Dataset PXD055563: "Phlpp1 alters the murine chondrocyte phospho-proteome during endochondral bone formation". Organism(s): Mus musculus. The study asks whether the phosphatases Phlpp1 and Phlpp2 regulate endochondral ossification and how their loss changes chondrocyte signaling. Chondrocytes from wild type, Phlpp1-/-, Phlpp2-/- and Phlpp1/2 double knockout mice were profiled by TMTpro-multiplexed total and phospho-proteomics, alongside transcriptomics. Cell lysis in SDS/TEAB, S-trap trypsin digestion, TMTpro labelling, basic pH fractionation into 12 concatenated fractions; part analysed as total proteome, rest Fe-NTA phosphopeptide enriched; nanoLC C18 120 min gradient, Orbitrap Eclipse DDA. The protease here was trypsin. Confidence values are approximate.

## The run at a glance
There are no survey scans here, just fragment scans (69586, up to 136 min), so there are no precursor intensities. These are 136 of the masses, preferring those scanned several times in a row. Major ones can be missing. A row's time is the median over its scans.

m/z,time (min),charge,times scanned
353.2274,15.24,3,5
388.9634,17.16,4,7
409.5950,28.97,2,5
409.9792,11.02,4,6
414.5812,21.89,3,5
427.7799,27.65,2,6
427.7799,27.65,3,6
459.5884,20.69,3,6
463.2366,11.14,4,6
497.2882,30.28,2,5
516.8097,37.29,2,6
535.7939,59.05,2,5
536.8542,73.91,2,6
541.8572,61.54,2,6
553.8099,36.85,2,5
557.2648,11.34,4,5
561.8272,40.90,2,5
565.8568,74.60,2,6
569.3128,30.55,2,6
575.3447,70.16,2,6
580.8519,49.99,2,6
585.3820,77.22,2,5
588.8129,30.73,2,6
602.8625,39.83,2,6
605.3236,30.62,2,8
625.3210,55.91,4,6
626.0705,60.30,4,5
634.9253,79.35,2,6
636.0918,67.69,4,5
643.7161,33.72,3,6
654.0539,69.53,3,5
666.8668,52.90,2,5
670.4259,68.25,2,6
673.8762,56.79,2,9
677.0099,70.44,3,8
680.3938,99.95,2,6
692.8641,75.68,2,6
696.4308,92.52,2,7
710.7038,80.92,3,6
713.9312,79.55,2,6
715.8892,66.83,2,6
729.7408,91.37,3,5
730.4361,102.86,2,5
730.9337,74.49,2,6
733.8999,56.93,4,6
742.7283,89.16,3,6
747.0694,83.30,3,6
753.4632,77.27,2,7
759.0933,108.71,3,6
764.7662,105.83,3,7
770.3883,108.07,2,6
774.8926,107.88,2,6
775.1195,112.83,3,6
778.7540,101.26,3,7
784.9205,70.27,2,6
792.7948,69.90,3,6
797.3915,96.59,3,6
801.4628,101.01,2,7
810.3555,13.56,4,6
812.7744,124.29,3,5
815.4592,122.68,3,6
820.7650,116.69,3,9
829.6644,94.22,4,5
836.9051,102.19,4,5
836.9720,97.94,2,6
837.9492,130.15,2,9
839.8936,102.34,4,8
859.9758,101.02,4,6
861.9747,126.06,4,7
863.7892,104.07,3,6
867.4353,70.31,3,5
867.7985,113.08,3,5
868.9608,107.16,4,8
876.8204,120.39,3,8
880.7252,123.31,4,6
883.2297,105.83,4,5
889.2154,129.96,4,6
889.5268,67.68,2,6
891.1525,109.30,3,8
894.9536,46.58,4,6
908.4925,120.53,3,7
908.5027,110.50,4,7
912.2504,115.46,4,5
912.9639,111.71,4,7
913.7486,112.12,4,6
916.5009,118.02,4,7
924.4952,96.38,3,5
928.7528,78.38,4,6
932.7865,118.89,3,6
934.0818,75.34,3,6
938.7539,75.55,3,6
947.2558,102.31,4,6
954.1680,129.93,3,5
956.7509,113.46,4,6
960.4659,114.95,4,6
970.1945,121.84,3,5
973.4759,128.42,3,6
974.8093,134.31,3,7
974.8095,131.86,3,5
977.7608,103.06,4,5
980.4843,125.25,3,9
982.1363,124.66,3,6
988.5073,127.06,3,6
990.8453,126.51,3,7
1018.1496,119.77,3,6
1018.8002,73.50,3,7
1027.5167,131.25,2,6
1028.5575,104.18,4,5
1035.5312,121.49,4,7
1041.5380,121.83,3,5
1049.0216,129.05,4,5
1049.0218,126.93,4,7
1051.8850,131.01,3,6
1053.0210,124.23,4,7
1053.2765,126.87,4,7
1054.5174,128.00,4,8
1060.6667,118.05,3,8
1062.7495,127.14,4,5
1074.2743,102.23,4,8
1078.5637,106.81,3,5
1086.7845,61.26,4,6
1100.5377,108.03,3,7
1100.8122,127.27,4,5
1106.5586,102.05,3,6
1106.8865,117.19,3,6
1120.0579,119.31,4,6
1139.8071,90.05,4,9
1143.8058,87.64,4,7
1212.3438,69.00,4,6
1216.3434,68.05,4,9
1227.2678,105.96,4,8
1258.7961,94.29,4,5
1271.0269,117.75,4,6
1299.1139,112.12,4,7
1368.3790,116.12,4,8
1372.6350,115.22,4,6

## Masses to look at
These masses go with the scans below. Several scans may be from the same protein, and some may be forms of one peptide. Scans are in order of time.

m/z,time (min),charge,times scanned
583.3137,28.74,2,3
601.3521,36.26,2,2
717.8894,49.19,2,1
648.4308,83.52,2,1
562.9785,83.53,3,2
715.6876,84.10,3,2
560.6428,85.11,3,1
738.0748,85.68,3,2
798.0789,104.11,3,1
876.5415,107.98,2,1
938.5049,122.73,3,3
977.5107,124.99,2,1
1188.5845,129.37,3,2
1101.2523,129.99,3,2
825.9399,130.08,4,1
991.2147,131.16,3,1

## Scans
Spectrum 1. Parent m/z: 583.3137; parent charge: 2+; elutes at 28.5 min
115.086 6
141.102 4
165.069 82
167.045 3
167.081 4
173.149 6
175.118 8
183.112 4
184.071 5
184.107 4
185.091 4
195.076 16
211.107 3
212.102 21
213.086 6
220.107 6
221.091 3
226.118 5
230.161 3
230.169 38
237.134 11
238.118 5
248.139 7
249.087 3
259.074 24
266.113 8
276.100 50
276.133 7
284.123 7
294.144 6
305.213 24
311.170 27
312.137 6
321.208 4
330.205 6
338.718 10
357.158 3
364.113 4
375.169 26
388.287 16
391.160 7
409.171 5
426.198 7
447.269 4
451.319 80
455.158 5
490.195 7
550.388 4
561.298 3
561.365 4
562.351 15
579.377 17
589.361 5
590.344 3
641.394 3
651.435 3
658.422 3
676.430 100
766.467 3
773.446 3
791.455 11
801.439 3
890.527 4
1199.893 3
Rank 1: M[Oxidation]QVDPQK[TMTpro]
Conf.: confident, 99%
Protein: Solute carrier family 25 member 3 (Slc25a3, Q8VEM8)
Identified fragments:
DP-CO internal: 185.091
b2-CH4SO: 212.102
DP internal: 213.086
PQ internal: 226.118
b2-NH3: 259.074
b2: 276.100
tag ion: 305.213
b3-CH4SO: 311.170
b3-H2O: 357.158
b3: 375.169
b4-CH4SO: 426.198
y1: 451.319
b4: 490.195
y2-H2O: 561.365
y2-NH3: 562.351
y2: 579.377
y3-H2O: 658.422
y3: 676.430
y4-H2O: 773.446
y4: 791.455
y5: 890.527

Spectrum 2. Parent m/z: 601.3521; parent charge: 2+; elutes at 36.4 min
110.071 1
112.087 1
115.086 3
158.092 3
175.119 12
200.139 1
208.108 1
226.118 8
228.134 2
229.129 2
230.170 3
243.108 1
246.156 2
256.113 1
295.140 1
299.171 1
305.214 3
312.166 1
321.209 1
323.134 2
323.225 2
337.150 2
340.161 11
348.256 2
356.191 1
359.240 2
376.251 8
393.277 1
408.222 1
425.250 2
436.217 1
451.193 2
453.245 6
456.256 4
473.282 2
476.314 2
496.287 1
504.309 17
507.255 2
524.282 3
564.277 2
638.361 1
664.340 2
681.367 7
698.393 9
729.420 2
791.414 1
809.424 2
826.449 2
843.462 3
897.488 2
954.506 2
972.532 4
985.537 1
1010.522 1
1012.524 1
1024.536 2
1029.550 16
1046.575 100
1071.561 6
Rank 1: [TMTpro]-AQPQNLAR
Conf.: confident, 99%
Protein: UBX domain-containing protein 6 (Ubxn6, Q99PL6)
Identified fragments:
imm R-NH3: 112.087
y1-NH3: 158.092
y1: 175.119
y2-NH3: 229.129
y2: 246.156
NLA internal: 299.171
tag ion: 305.214
PQN internal: 340.161
a1: 348.256
QNL internal: 356.191
y3: 359.240
b1: 376.251
PQNL internal: 453.245
y4-NH3: 456.256
y4: 473.282
a2: 476.314
b2: 504.309
PQNLA internal: 524.282
y6-NH3: 681.367
y6: 698.393
b4: 729.420
y7-NH3: 809.424
y7: 826.449
b5: 843.462

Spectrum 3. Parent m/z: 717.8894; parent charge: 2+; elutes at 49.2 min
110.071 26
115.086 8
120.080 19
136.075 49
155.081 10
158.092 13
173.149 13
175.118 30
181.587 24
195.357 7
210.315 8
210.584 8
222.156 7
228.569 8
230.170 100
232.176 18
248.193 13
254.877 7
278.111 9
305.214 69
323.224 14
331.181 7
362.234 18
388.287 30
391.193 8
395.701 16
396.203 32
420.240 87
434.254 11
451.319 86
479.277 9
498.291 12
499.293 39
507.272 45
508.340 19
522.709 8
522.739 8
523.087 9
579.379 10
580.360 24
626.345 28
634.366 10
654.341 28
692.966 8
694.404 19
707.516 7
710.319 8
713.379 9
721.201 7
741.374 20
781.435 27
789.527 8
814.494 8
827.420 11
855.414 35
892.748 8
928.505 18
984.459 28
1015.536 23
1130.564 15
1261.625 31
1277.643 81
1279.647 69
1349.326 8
Rank 1: [TMTpro]-DSFSNEK[TMTpro]
Conf.: confident, 99%
Protein: Attractin (Atrn, Q9WU60)
Identified fragments:
imm F: 120.080
tag ion: 305.214
b1: 420.240
y1: 451.319
a2: 479.277
b2: 507.272
y2: 580.360
a3: 626.345
b3: 654.341
y3: 694.404
a4: 713.379
b4: 741.374
y4: 781.435
a5: 827.420
b5: 855.414
y5: 928.505
b6: 984.459
y6: 1015.536

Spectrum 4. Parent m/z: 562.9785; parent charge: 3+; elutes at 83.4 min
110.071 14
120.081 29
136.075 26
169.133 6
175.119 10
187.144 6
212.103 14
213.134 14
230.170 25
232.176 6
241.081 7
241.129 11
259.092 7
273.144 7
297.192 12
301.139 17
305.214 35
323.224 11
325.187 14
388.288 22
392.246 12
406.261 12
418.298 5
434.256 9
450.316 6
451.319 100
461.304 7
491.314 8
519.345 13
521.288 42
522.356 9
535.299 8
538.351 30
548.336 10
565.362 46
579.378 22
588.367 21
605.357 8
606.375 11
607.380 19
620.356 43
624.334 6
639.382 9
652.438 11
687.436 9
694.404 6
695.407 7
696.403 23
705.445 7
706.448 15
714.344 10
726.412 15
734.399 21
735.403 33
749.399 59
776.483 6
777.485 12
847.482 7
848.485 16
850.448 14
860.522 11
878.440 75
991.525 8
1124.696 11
Rank 1: [TMTpro]-SEVEELMNK[TMTpro]
Conf.: confident, 99%
Protein: Rho GTPase-activating protein 10 (Arhgap10, Q6Y5D8)
Identified fragments:
tag ion: 305.214
b1: 392.246
y1: 451.319
b2: 521.288
y2-NH3: 548.336
y2: 565.362
b3: 620.356
y3: 696.403
b4: 749.399
a5: 850.448
b5: 878.440
b6: 991.525

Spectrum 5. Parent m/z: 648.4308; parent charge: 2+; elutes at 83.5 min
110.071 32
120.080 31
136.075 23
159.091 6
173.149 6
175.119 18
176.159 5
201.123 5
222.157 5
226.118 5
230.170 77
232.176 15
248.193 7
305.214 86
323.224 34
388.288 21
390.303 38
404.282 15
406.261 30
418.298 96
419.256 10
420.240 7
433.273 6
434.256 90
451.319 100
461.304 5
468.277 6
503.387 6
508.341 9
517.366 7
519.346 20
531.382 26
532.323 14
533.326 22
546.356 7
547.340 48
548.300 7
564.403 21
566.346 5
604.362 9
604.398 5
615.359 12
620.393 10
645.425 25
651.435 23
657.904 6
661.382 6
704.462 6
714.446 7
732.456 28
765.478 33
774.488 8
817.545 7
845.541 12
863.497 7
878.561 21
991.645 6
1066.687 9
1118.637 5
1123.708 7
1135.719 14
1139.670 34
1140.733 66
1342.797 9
Rank 1: [TMTpro]-LIGGSIK[TMTpro]
Conf.: possible, 50%
Protein: Attractin (Atrn, Q9WU60), if the peptide is right
Identified fragments:
tag ion: 305.214
a1: 390.303
b1: 418.298
y1: 451.319
a2: 503.387
b2: 531.382
y2: 564.403
b4: 645.425
y3: 651.435
a5: 704.462
b5-H2O: 714.446
b5: 732.456
y5: 765.478
a6: 817.545
b6: 845.541
y6: 878.561

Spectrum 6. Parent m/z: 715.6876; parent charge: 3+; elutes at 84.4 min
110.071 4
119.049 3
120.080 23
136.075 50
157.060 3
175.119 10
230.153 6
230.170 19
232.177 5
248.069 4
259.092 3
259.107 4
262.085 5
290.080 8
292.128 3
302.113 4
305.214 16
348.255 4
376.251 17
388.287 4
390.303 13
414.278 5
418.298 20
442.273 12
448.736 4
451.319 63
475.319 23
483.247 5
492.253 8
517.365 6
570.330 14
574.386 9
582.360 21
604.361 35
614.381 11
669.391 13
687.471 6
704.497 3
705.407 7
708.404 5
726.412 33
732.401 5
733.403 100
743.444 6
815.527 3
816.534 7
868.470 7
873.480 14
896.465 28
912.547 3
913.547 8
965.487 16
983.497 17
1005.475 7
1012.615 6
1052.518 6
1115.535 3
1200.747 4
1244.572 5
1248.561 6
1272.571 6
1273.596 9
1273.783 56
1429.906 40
Rank 1: [TMTpro]-AVEEYSC[Carbamidomethyl]EFGSMK[TMTpro]
Conf.: confident, 99%
Protein: Solute carrier family 25 member 3 (Slc25a3, Q8VEM8)
Identified fragments:
imm F: 120.080
imm Y: 136.075
SC[Carbamidomethyl] internal: 248.069
EE internal: 259.092
C[Carbamidomethyl]E-CO internal: 262.085
C[Carbamidomethyl]E internal: 290.080
FGS internal: 292.128
tag ion: 305.214
a1: 348.255
b1: 376.251
y1: 451.319
b2: 475.319
y2: 582.360
b3: 604.361
y3: 669.391
a4: 705.407
y4-H2O: 708.404
y4: 726.412
b4: 733.403
a5: 868.470
y5: 873.480
b5: 896.465
b6-H2O: 965.487
b6: 983.497
a8: 1244.572
b8: 1272.571

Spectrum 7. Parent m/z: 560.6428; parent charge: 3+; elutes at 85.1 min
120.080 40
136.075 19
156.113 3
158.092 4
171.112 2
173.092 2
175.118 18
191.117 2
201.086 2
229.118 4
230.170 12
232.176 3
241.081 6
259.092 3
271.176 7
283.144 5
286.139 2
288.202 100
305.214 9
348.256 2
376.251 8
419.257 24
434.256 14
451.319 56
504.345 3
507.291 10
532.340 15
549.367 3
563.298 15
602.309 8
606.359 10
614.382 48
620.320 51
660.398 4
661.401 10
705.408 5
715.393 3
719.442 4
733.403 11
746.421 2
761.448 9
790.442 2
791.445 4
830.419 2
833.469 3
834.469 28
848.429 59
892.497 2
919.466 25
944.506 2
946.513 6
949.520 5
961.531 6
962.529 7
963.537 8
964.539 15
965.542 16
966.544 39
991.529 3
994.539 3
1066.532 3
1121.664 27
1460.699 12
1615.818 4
Rank 1: [TMTpro]-EEGLN[Deamidated]AFYK[TMTpro]
Conf.: confident, 99%
Protein: Solute carrier family 25 member 3 (Slc25a3, Q8VEM8)
Identified fragments:
imm F: 120.080
imm Y: 136.075
GL internal: 171.112
LN[Deamidated] internal: 229.118
GLN[Deamidated] internal: 286.139
tag ion: 305.214
b1: 434.256
y1: 451.319
b2: 563.298
b3-H2O: 602.309
y2: 614.382
b3: 620.320
a4: 705.408
b4-H2O: 715.393
b4: 733.403
y3: 761.448
b5-H2O: 830.419
b5: 848.429
b6: 919.466
b7: 1066.532

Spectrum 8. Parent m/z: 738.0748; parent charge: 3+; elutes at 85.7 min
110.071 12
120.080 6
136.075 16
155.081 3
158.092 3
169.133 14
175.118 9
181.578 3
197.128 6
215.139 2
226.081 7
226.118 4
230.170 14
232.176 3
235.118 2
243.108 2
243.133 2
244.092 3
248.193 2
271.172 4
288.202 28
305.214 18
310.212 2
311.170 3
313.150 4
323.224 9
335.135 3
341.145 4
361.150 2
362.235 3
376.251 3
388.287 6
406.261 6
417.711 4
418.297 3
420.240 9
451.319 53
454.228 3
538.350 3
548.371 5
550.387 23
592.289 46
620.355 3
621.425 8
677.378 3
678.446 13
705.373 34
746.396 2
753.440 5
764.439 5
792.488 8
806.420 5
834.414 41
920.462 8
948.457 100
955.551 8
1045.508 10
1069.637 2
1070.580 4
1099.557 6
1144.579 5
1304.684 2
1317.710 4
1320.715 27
Rank 1: [TMTpro]-DGDLENPVLYNGAVK[TMTpro]
Conf.: confident, 99%
Protein: Endoplasmic reticulum resident protein 29 (Erp29, P57759)
Identified fragments:
imm Y: 136.075
PV-CO internal: 169.133
PV internal: 197.128
LE-CO internal: 215.139
EN-H2O internal: 226.081
NGA internal: 243.108
LE internal: 243.133
EN internal: 244.092
tag ion: 305.214
PVL internal: 310.212
NPV internal: 311.170
YNG internal: 335.135
ENP internal: 341.145
b1: 420.240
y1: 451.319
LENP internal: 454.228
y2: 550.387
b3: 592.289
y3: 621.425
a4: 677.378
y4: 678.446
b4: 705.373
y5: 792.488
a5: 806.420
b5: 834.414
a6: 920.462
b6: 948.457
y6: 955.551
b7: 1045.508
b8: 1144.579

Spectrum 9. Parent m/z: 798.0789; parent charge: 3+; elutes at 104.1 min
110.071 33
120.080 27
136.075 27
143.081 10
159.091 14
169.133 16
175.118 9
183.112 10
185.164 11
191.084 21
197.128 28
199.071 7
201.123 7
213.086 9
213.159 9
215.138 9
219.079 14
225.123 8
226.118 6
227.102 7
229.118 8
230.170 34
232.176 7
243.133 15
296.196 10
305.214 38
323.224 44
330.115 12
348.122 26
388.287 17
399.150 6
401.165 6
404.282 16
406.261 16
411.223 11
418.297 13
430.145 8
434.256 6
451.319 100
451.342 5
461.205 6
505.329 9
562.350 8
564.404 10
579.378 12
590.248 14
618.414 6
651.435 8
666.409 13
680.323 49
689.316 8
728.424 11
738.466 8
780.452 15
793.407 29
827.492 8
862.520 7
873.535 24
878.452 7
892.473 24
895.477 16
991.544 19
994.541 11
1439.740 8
Rank 1: SMEIEVLVDADPVVDNSQK[TMTpro]
Conf.: confident, 99%
Protein: Cytosolic acyl coenzyme A thioester hydrolase (Acot7, Q91V12)
Identified fragments:
a2: 191.084
b2: 219.079
PVV internal: 296.196
tag ion: 305.214
b3: 348.122
DADP internal: 399.150
VDAD internal: 401.165
DPVV internal: 411.223
y1: 451.319
b4: 461.205
y2-NH3: 562.350
y2: 579.378
b5: 590.248
y3: 666.409
b6: 689.316
y4: 780.452
y5-NH3: 878.452
y5: 895.477
y6: 994.541

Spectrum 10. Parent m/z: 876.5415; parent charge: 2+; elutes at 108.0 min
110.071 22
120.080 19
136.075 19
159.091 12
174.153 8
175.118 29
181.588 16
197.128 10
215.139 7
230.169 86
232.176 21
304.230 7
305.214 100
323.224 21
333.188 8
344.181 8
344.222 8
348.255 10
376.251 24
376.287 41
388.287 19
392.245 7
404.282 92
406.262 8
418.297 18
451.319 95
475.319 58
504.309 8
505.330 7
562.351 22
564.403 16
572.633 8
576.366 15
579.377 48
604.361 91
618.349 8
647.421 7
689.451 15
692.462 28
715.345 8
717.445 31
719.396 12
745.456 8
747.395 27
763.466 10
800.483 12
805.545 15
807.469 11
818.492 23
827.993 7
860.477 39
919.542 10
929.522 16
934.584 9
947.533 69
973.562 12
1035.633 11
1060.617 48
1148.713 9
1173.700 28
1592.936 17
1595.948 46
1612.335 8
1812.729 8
Rank 1: [TMTpro]-VAEITELIQK[TMTpro]
Conf.: confident, 99%
Protein: Exosome complex component RRP45 (Exosc9, Q9JHI7)
Identified fragments:
IT-H2O internal: 197.128
IT internal: 215.139
tag ion: 305.214
EIT internal: 344.181
a1: 376.287
b1: 404.282
y1: 451.319
b2: 475.319
y2-NH3: 562.351
a3: 576.366
y2: 579.377
b3: 604.361
a4: 689.451
y3: 692.462
b4: 717.445
b5-H2O: 800.483
y4: 805.545
b5: 818.492
a6: 919.542
b6-H2O: 929.522
y5: 934.584
b6: 947.533
y6: 1035.633
b7: 1060.617
y7: 1148.713
b8: 1173.700
Likely co-fragmented peptide: [TMTpro]-AQNELIWNIK[TMTpro]DELK[TMTpro], 3+, precursor 876.18. Ions: b2 504.309, y2 564.403, b3 618.349, b4 747.395, b5 860.477, b6 973.562

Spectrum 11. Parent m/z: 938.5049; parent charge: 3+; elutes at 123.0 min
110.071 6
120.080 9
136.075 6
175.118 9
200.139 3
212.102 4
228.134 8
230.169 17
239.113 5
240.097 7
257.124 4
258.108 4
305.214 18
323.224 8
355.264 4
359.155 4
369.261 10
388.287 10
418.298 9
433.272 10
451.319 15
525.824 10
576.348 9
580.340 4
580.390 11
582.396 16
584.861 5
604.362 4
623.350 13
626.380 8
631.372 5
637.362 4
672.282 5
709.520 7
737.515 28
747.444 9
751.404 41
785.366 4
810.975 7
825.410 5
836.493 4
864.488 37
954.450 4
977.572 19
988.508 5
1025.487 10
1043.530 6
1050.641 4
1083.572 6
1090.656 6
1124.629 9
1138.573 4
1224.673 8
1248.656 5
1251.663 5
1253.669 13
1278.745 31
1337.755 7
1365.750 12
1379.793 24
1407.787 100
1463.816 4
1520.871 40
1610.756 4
Rank 1: [TMTpro]-QFGNILILSGDVNLAESDLAYTR
Conf.: confident, 99%
Protein: Spermine synthase (Sms, P97355)
Identified fragments:
imm F: 120.080
imm Y: 136.075
y1: 175.118
tag ion: 305.214
SGDV internal: 359.155
b1: 433.272
b2: 580.340
y5: 623.350
b3: 637.362
b4: 751.404
y7: 825.410
a5: 836.493
b5: 864.488
y8: 954.450
b6: 977.572
y9: 1025.487
b7: 1090.656
y10: 1138.573
y15: 1610.756

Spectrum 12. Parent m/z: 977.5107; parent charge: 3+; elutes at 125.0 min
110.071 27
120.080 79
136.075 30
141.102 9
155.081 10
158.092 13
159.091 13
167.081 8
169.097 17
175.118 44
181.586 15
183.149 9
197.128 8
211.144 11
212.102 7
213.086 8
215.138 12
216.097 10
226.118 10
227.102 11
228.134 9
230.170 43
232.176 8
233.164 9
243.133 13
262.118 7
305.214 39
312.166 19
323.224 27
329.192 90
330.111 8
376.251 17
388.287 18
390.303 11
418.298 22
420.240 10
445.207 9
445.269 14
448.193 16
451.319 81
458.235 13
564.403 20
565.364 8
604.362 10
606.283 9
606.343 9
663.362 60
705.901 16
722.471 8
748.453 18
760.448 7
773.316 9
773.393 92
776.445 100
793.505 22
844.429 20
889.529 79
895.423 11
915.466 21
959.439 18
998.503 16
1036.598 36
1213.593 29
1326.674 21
Rank 1: [TMTpro]-ATEGILFFNLELSQM[Oxidation]AAPAFEPGR isolated at M+1
Conf.: confident, 99%
Protein: Exosome complex component RRP45 (Exosc9, Q9JHI7)
Identified fragments:
imm F: 120.080
AP-CO internal: 141.102
PG internal: 155.081
y1-NH3: 158.092
AP internal: 169.097
y1: 175.118
LE-CO internal: 215.138
SQ internal: 216.097
EP internal: 227.102
NL internal: 228.134
LE internal: 243.133
FN internal: 262.118
tag ion: 305.214
y3-NH3: 312.166
y3: 329.192
b1: 376.251
PAFE internal: 445.207
y4: 458.235
b3: 606.343
b4: 663.362
a5: 748.453
y7: 773.393
b5: 776.445
y8: 844.429
b6: 889.529
y9: 915.466
y10-CH4SO: 998.503
b7: 1036.598
y12-CH4SO: 1213.593
y13-CH4SO: 1326.674

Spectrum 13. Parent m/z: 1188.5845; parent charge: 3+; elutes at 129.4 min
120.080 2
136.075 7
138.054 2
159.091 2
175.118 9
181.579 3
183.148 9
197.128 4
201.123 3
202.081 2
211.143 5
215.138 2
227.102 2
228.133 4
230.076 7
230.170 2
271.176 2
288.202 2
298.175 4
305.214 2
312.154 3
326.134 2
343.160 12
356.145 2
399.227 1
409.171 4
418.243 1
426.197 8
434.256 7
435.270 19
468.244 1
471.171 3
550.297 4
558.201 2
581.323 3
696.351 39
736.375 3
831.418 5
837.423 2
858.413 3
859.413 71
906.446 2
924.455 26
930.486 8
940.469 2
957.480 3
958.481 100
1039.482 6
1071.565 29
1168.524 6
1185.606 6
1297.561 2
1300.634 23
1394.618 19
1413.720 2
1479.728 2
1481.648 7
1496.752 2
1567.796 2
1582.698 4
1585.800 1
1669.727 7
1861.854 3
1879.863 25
Rank 1: [TMTpro]-EFDYVINDLTAVPISTSPEEDSTWDFLR
Conf.: confident, 99%
Protein: Spermine synthase (Sms, P97355)
Identified fragments:
imm F: 120.080
imm Y: 136.075
imm W: 159.091
y1: 175.118
PI-CO internal: 183.148
VP internal: 197.128
IS internal: 201.123
ND-CO internal: 202.081
PI internal: 211.143
LT internal: 215.138
PE internal: 227.102
IN internal: 228.133
ND internal: 230.076
y2-NH3: 271.176
y2: 288.202
PIS internal: 298.175
tag ion: 305.214
IND internal: 343.160
PEE internal: 356.145
y3-NH3: 418.243
b1: 434.256
y3: 435.270
PEED internal: 471.171
y4: 550.297
PEEDS internal: 558.201
b2: 581.323
b3: 696.351
y5: 736.375
a4: 831.418
y6: 837.423
b4: 859.413
y7-H2O: 906.446
y7: 924.455
a5: 930.486
b5-H2O: 940.469
b5: 958.481
y8: 1039.482
b6: 1071.565
y9: 1168.524
b7: 1185.606
y10: 1297.561
b8: 1300.634
y11: 1394.618
b9: 1413.720
y12: 1481.648
b10-H2O: 1496.752
b11-H2O: 1567.796
y13: 1582.698
b11: 1585.800
y14: 1669.727
y16-H2O: 1861.854
y16: 1879.863

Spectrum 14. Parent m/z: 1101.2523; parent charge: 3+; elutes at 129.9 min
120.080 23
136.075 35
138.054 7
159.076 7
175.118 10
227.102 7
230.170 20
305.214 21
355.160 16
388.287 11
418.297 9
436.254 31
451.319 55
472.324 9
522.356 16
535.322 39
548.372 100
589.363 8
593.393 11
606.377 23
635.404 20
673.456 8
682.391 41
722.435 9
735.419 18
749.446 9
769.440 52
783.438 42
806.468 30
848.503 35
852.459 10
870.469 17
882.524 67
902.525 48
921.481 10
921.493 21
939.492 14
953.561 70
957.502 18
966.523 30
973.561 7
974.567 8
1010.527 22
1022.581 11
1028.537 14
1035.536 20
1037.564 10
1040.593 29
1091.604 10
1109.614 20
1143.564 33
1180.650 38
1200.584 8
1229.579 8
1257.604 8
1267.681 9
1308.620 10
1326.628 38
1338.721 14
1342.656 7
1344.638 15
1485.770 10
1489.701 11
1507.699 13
Rank 1: [TMTpro]-TSLYLASSASAEFFADIALAPM[Oxidation]EAAK[TMTpro] isolated at M+2
Conf.: likely, 75%
Next best: [TMTpro]-TSLYLASSASAEFFADIALAP[Oxidation]MEAAK[TMTpro] isolated at M+2 (unlikely, 15%)
The peaks do not settle the modification site.
Protein: Solute carrier family 25 member 3 (Slc25a3, Q8VEM8)
Identified fragments, assuming the first:
imm F: 120.080
imm Y: 136.075
tag ion: 305.214
y1: 451.319
y2: 522.356
y3: 593.393
b3: 606.377
y4: 722.435
b4: 769.440
b5: 882.524
y6-CH4SO: 902.525
b6: 953.561
y6: 966.523
y7-CH4SO: 973.561
y7-CH4SO iso1: 974.567
b7-H2O: 1022.581
y7: 1037.564
b7: 1040.593
b8-H2O: 1109.614
b9-H2O: 1180.650
b10-H2O: 1267.681
b11-H2O: 1338.721
b12: 1485.770

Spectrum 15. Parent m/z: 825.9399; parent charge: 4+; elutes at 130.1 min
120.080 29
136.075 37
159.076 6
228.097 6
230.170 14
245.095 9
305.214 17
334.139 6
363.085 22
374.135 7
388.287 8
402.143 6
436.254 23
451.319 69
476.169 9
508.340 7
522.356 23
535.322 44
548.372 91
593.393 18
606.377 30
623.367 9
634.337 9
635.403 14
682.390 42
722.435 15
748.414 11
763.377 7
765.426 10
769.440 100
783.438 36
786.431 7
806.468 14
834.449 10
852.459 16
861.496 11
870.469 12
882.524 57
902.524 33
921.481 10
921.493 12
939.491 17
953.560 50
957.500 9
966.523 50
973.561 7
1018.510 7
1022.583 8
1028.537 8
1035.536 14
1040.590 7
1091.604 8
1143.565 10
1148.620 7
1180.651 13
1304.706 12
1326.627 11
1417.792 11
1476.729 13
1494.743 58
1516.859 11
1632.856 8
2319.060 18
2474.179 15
Rank 1: [TMTpro]-TSLYLASSASAEFFADIALAPM[Oxidation]EAAK[TMTpro] isolated at M+1
Conf.: likely, 70%
Next best: [TMTpro]-TSLYLASSASAEFFADIALAP[Oxidation]MEAAK[TMTpro] isolated at M+1 (unlikely, 15%)
The peaks do not settle the modification site.
Protein: Solute carrier family 25 member 3 (Slc25a3, Q8VEM8)
Identified fragments, assuming the first:
imm F: 120.080
imm Y: 136.075
AS internal: 159.076
PM[Oxidation] internal: 245.095
tag ion: 305.214
FAD internal: 334.139
PM[Oxidation]E internal: 374.135
y1: 451.319
y2: 522.356
y3: 593.393
b3: 606.377
y4: 722.435
b4: 769.440
y13++: 834.449
b5: 882.524
y6-CH4SO: 902.524
b6: 953.560
y6: 966.523
y7-CH4SO: 973.561
b7-H2O: 1022.583
b7: 1040.590
b9-H2O: 1180.651

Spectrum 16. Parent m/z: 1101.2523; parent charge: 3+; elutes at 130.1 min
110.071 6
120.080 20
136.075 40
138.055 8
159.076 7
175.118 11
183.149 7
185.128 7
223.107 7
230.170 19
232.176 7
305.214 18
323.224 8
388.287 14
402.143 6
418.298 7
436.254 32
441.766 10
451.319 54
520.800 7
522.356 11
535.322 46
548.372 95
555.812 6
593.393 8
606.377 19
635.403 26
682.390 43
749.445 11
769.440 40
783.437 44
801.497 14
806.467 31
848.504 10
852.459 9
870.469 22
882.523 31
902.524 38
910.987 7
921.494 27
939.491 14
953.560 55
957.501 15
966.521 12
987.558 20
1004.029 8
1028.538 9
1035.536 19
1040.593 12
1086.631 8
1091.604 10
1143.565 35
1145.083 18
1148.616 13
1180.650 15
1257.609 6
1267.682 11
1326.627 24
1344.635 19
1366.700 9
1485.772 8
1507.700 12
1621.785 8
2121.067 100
Rank 1: [TMTpro]-TSLYLASSASAEFFADIALAPM[Oxidation]EAAK[TMTpro] isolated at M+2
Conf.: likely, 75%
Next best: [TMTpro]-TSLYLASSASAEFFADIALAP[Oxidation]MEAAK[TMTpro] isolated at M+2 (unlikely, 10%)
The peaks do not settle the modification site.
Protein: Solute carrier family 25 member 3 (Slc25a3, Q8VEM8)
Identified fragments, assuming the first:
imm F: 120.080
imm Y: 136.075
tag ion: 305.214
y1: 451.319
y2: 522.356
y3: 593.393
b3: 606.377
b4: 769.440
b5: 882.523
y6-CH4SO: 902.524
b6: 953.560
y6: 966.521
b7: 1040.593
b9-H2O: 1180.650
b10-H2O: 1267.682
b12: 1485.772

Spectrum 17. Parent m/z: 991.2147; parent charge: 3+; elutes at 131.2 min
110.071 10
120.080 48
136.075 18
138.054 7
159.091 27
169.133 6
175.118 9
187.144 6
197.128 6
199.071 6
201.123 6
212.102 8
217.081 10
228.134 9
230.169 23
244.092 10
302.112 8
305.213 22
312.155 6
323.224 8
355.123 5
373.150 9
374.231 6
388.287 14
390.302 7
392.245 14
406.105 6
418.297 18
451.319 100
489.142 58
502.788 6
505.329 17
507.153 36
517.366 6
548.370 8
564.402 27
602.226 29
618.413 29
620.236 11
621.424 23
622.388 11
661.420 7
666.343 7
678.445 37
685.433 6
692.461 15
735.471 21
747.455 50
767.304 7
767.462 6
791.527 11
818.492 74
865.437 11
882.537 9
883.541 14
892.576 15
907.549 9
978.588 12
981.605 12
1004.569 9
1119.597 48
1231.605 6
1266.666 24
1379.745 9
Rank 1: [TMTpro]-SILEAWDFLSEDQLQTINLK[TMTpro]
Conf.: confident, 99%
Protein: Centromere protein N (Cenpn, Q9CZW2)
Identified fragments:
imm F: 120.080
imm W: 159.091
SE-H2O internal: 199.071
LS internal: 201.123
SE internal: 217.081
IN internal: 228.134
DQ internal: 244.092
WD internal: 302.112
tag ion: 305.213
AWD internal: 373.150
b1: 392.245
y1: 451.319
b2: 505.329
y2: 564.402
b3: 618.413
y8-H2O++: 622.388
y3-NH3: 661.420
y3: 678.445
b4: 747.455
y4: 791.527
b5: 818.492
y5: 892.576
b6: 1004.569
b7: 1119.597
b8: 1266.666
b9: 1379.745

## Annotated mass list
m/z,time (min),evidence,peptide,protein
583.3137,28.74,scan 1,M[Oxidation]QVDPQK[TMTpro],Slc25a3
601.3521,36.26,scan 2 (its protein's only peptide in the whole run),[TMTpro]-AQPQNLAR,Ubxn6 (rests on one peptide)
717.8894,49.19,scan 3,[TMTpro]-DSFSNEK[TMTpro],Atrn
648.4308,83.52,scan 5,[TMTpro]-LIGGSIK[TMTpro] (only a guess),"Atrn, if the peptide is right"
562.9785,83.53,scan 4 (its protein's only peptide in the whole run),[TMTpro]-SEVEELMNK[TMTpro],Arhgap10 (rests on one peptide)
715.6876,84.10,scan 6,[TMTpro]-AVEEYSC[Carbamidomethyl]EFGSMK[TMTpro],Slc25a3
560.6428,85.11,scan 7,[TMTpro]-EEGLN[Deamidated]AFYK[TMTpro],Slc25a3
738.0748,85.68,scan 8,[TMTpro]-DGDLENPVLYNGAVK[TMTpro],Erp29
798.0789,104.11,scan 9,SMEIEVLVDADPVVDNSQK[TMTpro],Acot7
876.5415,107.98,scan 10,[TMTpro]-VAEITELIQK[TMTpro],Exosc9
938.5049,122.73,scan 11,[TMTpro]-QFGNILILSGDVNLAESDLAYTR,Sms
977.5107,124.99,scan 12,[TMTpro]-ATEGILFFNLELSQM[Oxidation]AAPAFEPGR isolated at M+1,Exosc9
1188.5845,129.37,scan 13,[TMTpro]-EFDYVINDLTAVPISTSPEEDSTWDFLR,Sms
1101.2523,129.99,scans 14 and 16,[TMTpro]-TSLYLASSASAEFFADIALAPM[Oxidation]EAAK[TMTpro] isolated at M+2 (site uncertain),Slc25a3
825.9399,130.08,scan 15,[TMTpro]-TSLYLASSASAEFFADIALAPM[Oxidation]EAAK[TMTpro] isolated at M+1 (site uncertain),Slc25a3
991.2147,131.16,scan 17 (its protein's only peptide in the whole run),[TMTpro]-SILEAWDFLSEDQLQTINLK[TMTpro],Cenpn (rests on one peptide)

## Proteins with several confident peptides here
- Scans 1, 6, 7, 14, 15 and 16: 4 peptides of Solute carrier family 25 member 3 (Slc25a3, Q8VEM8). These scans cover residues 46-58, 88-94, 157-182 and 205-213 of its 357 residues.
- Scans 10 and 12: 2 peptides of Exosome complex component RRP45 (Exosc9, Q9JHI7). These scans cover residues 71-94 and 258-267 of its 438 residues.
- Scans 11 and 13: 2 peptides of Spermine synthase (Sms, P97355). These scans cover residues 157-179 and 269-296 of its 366 residues.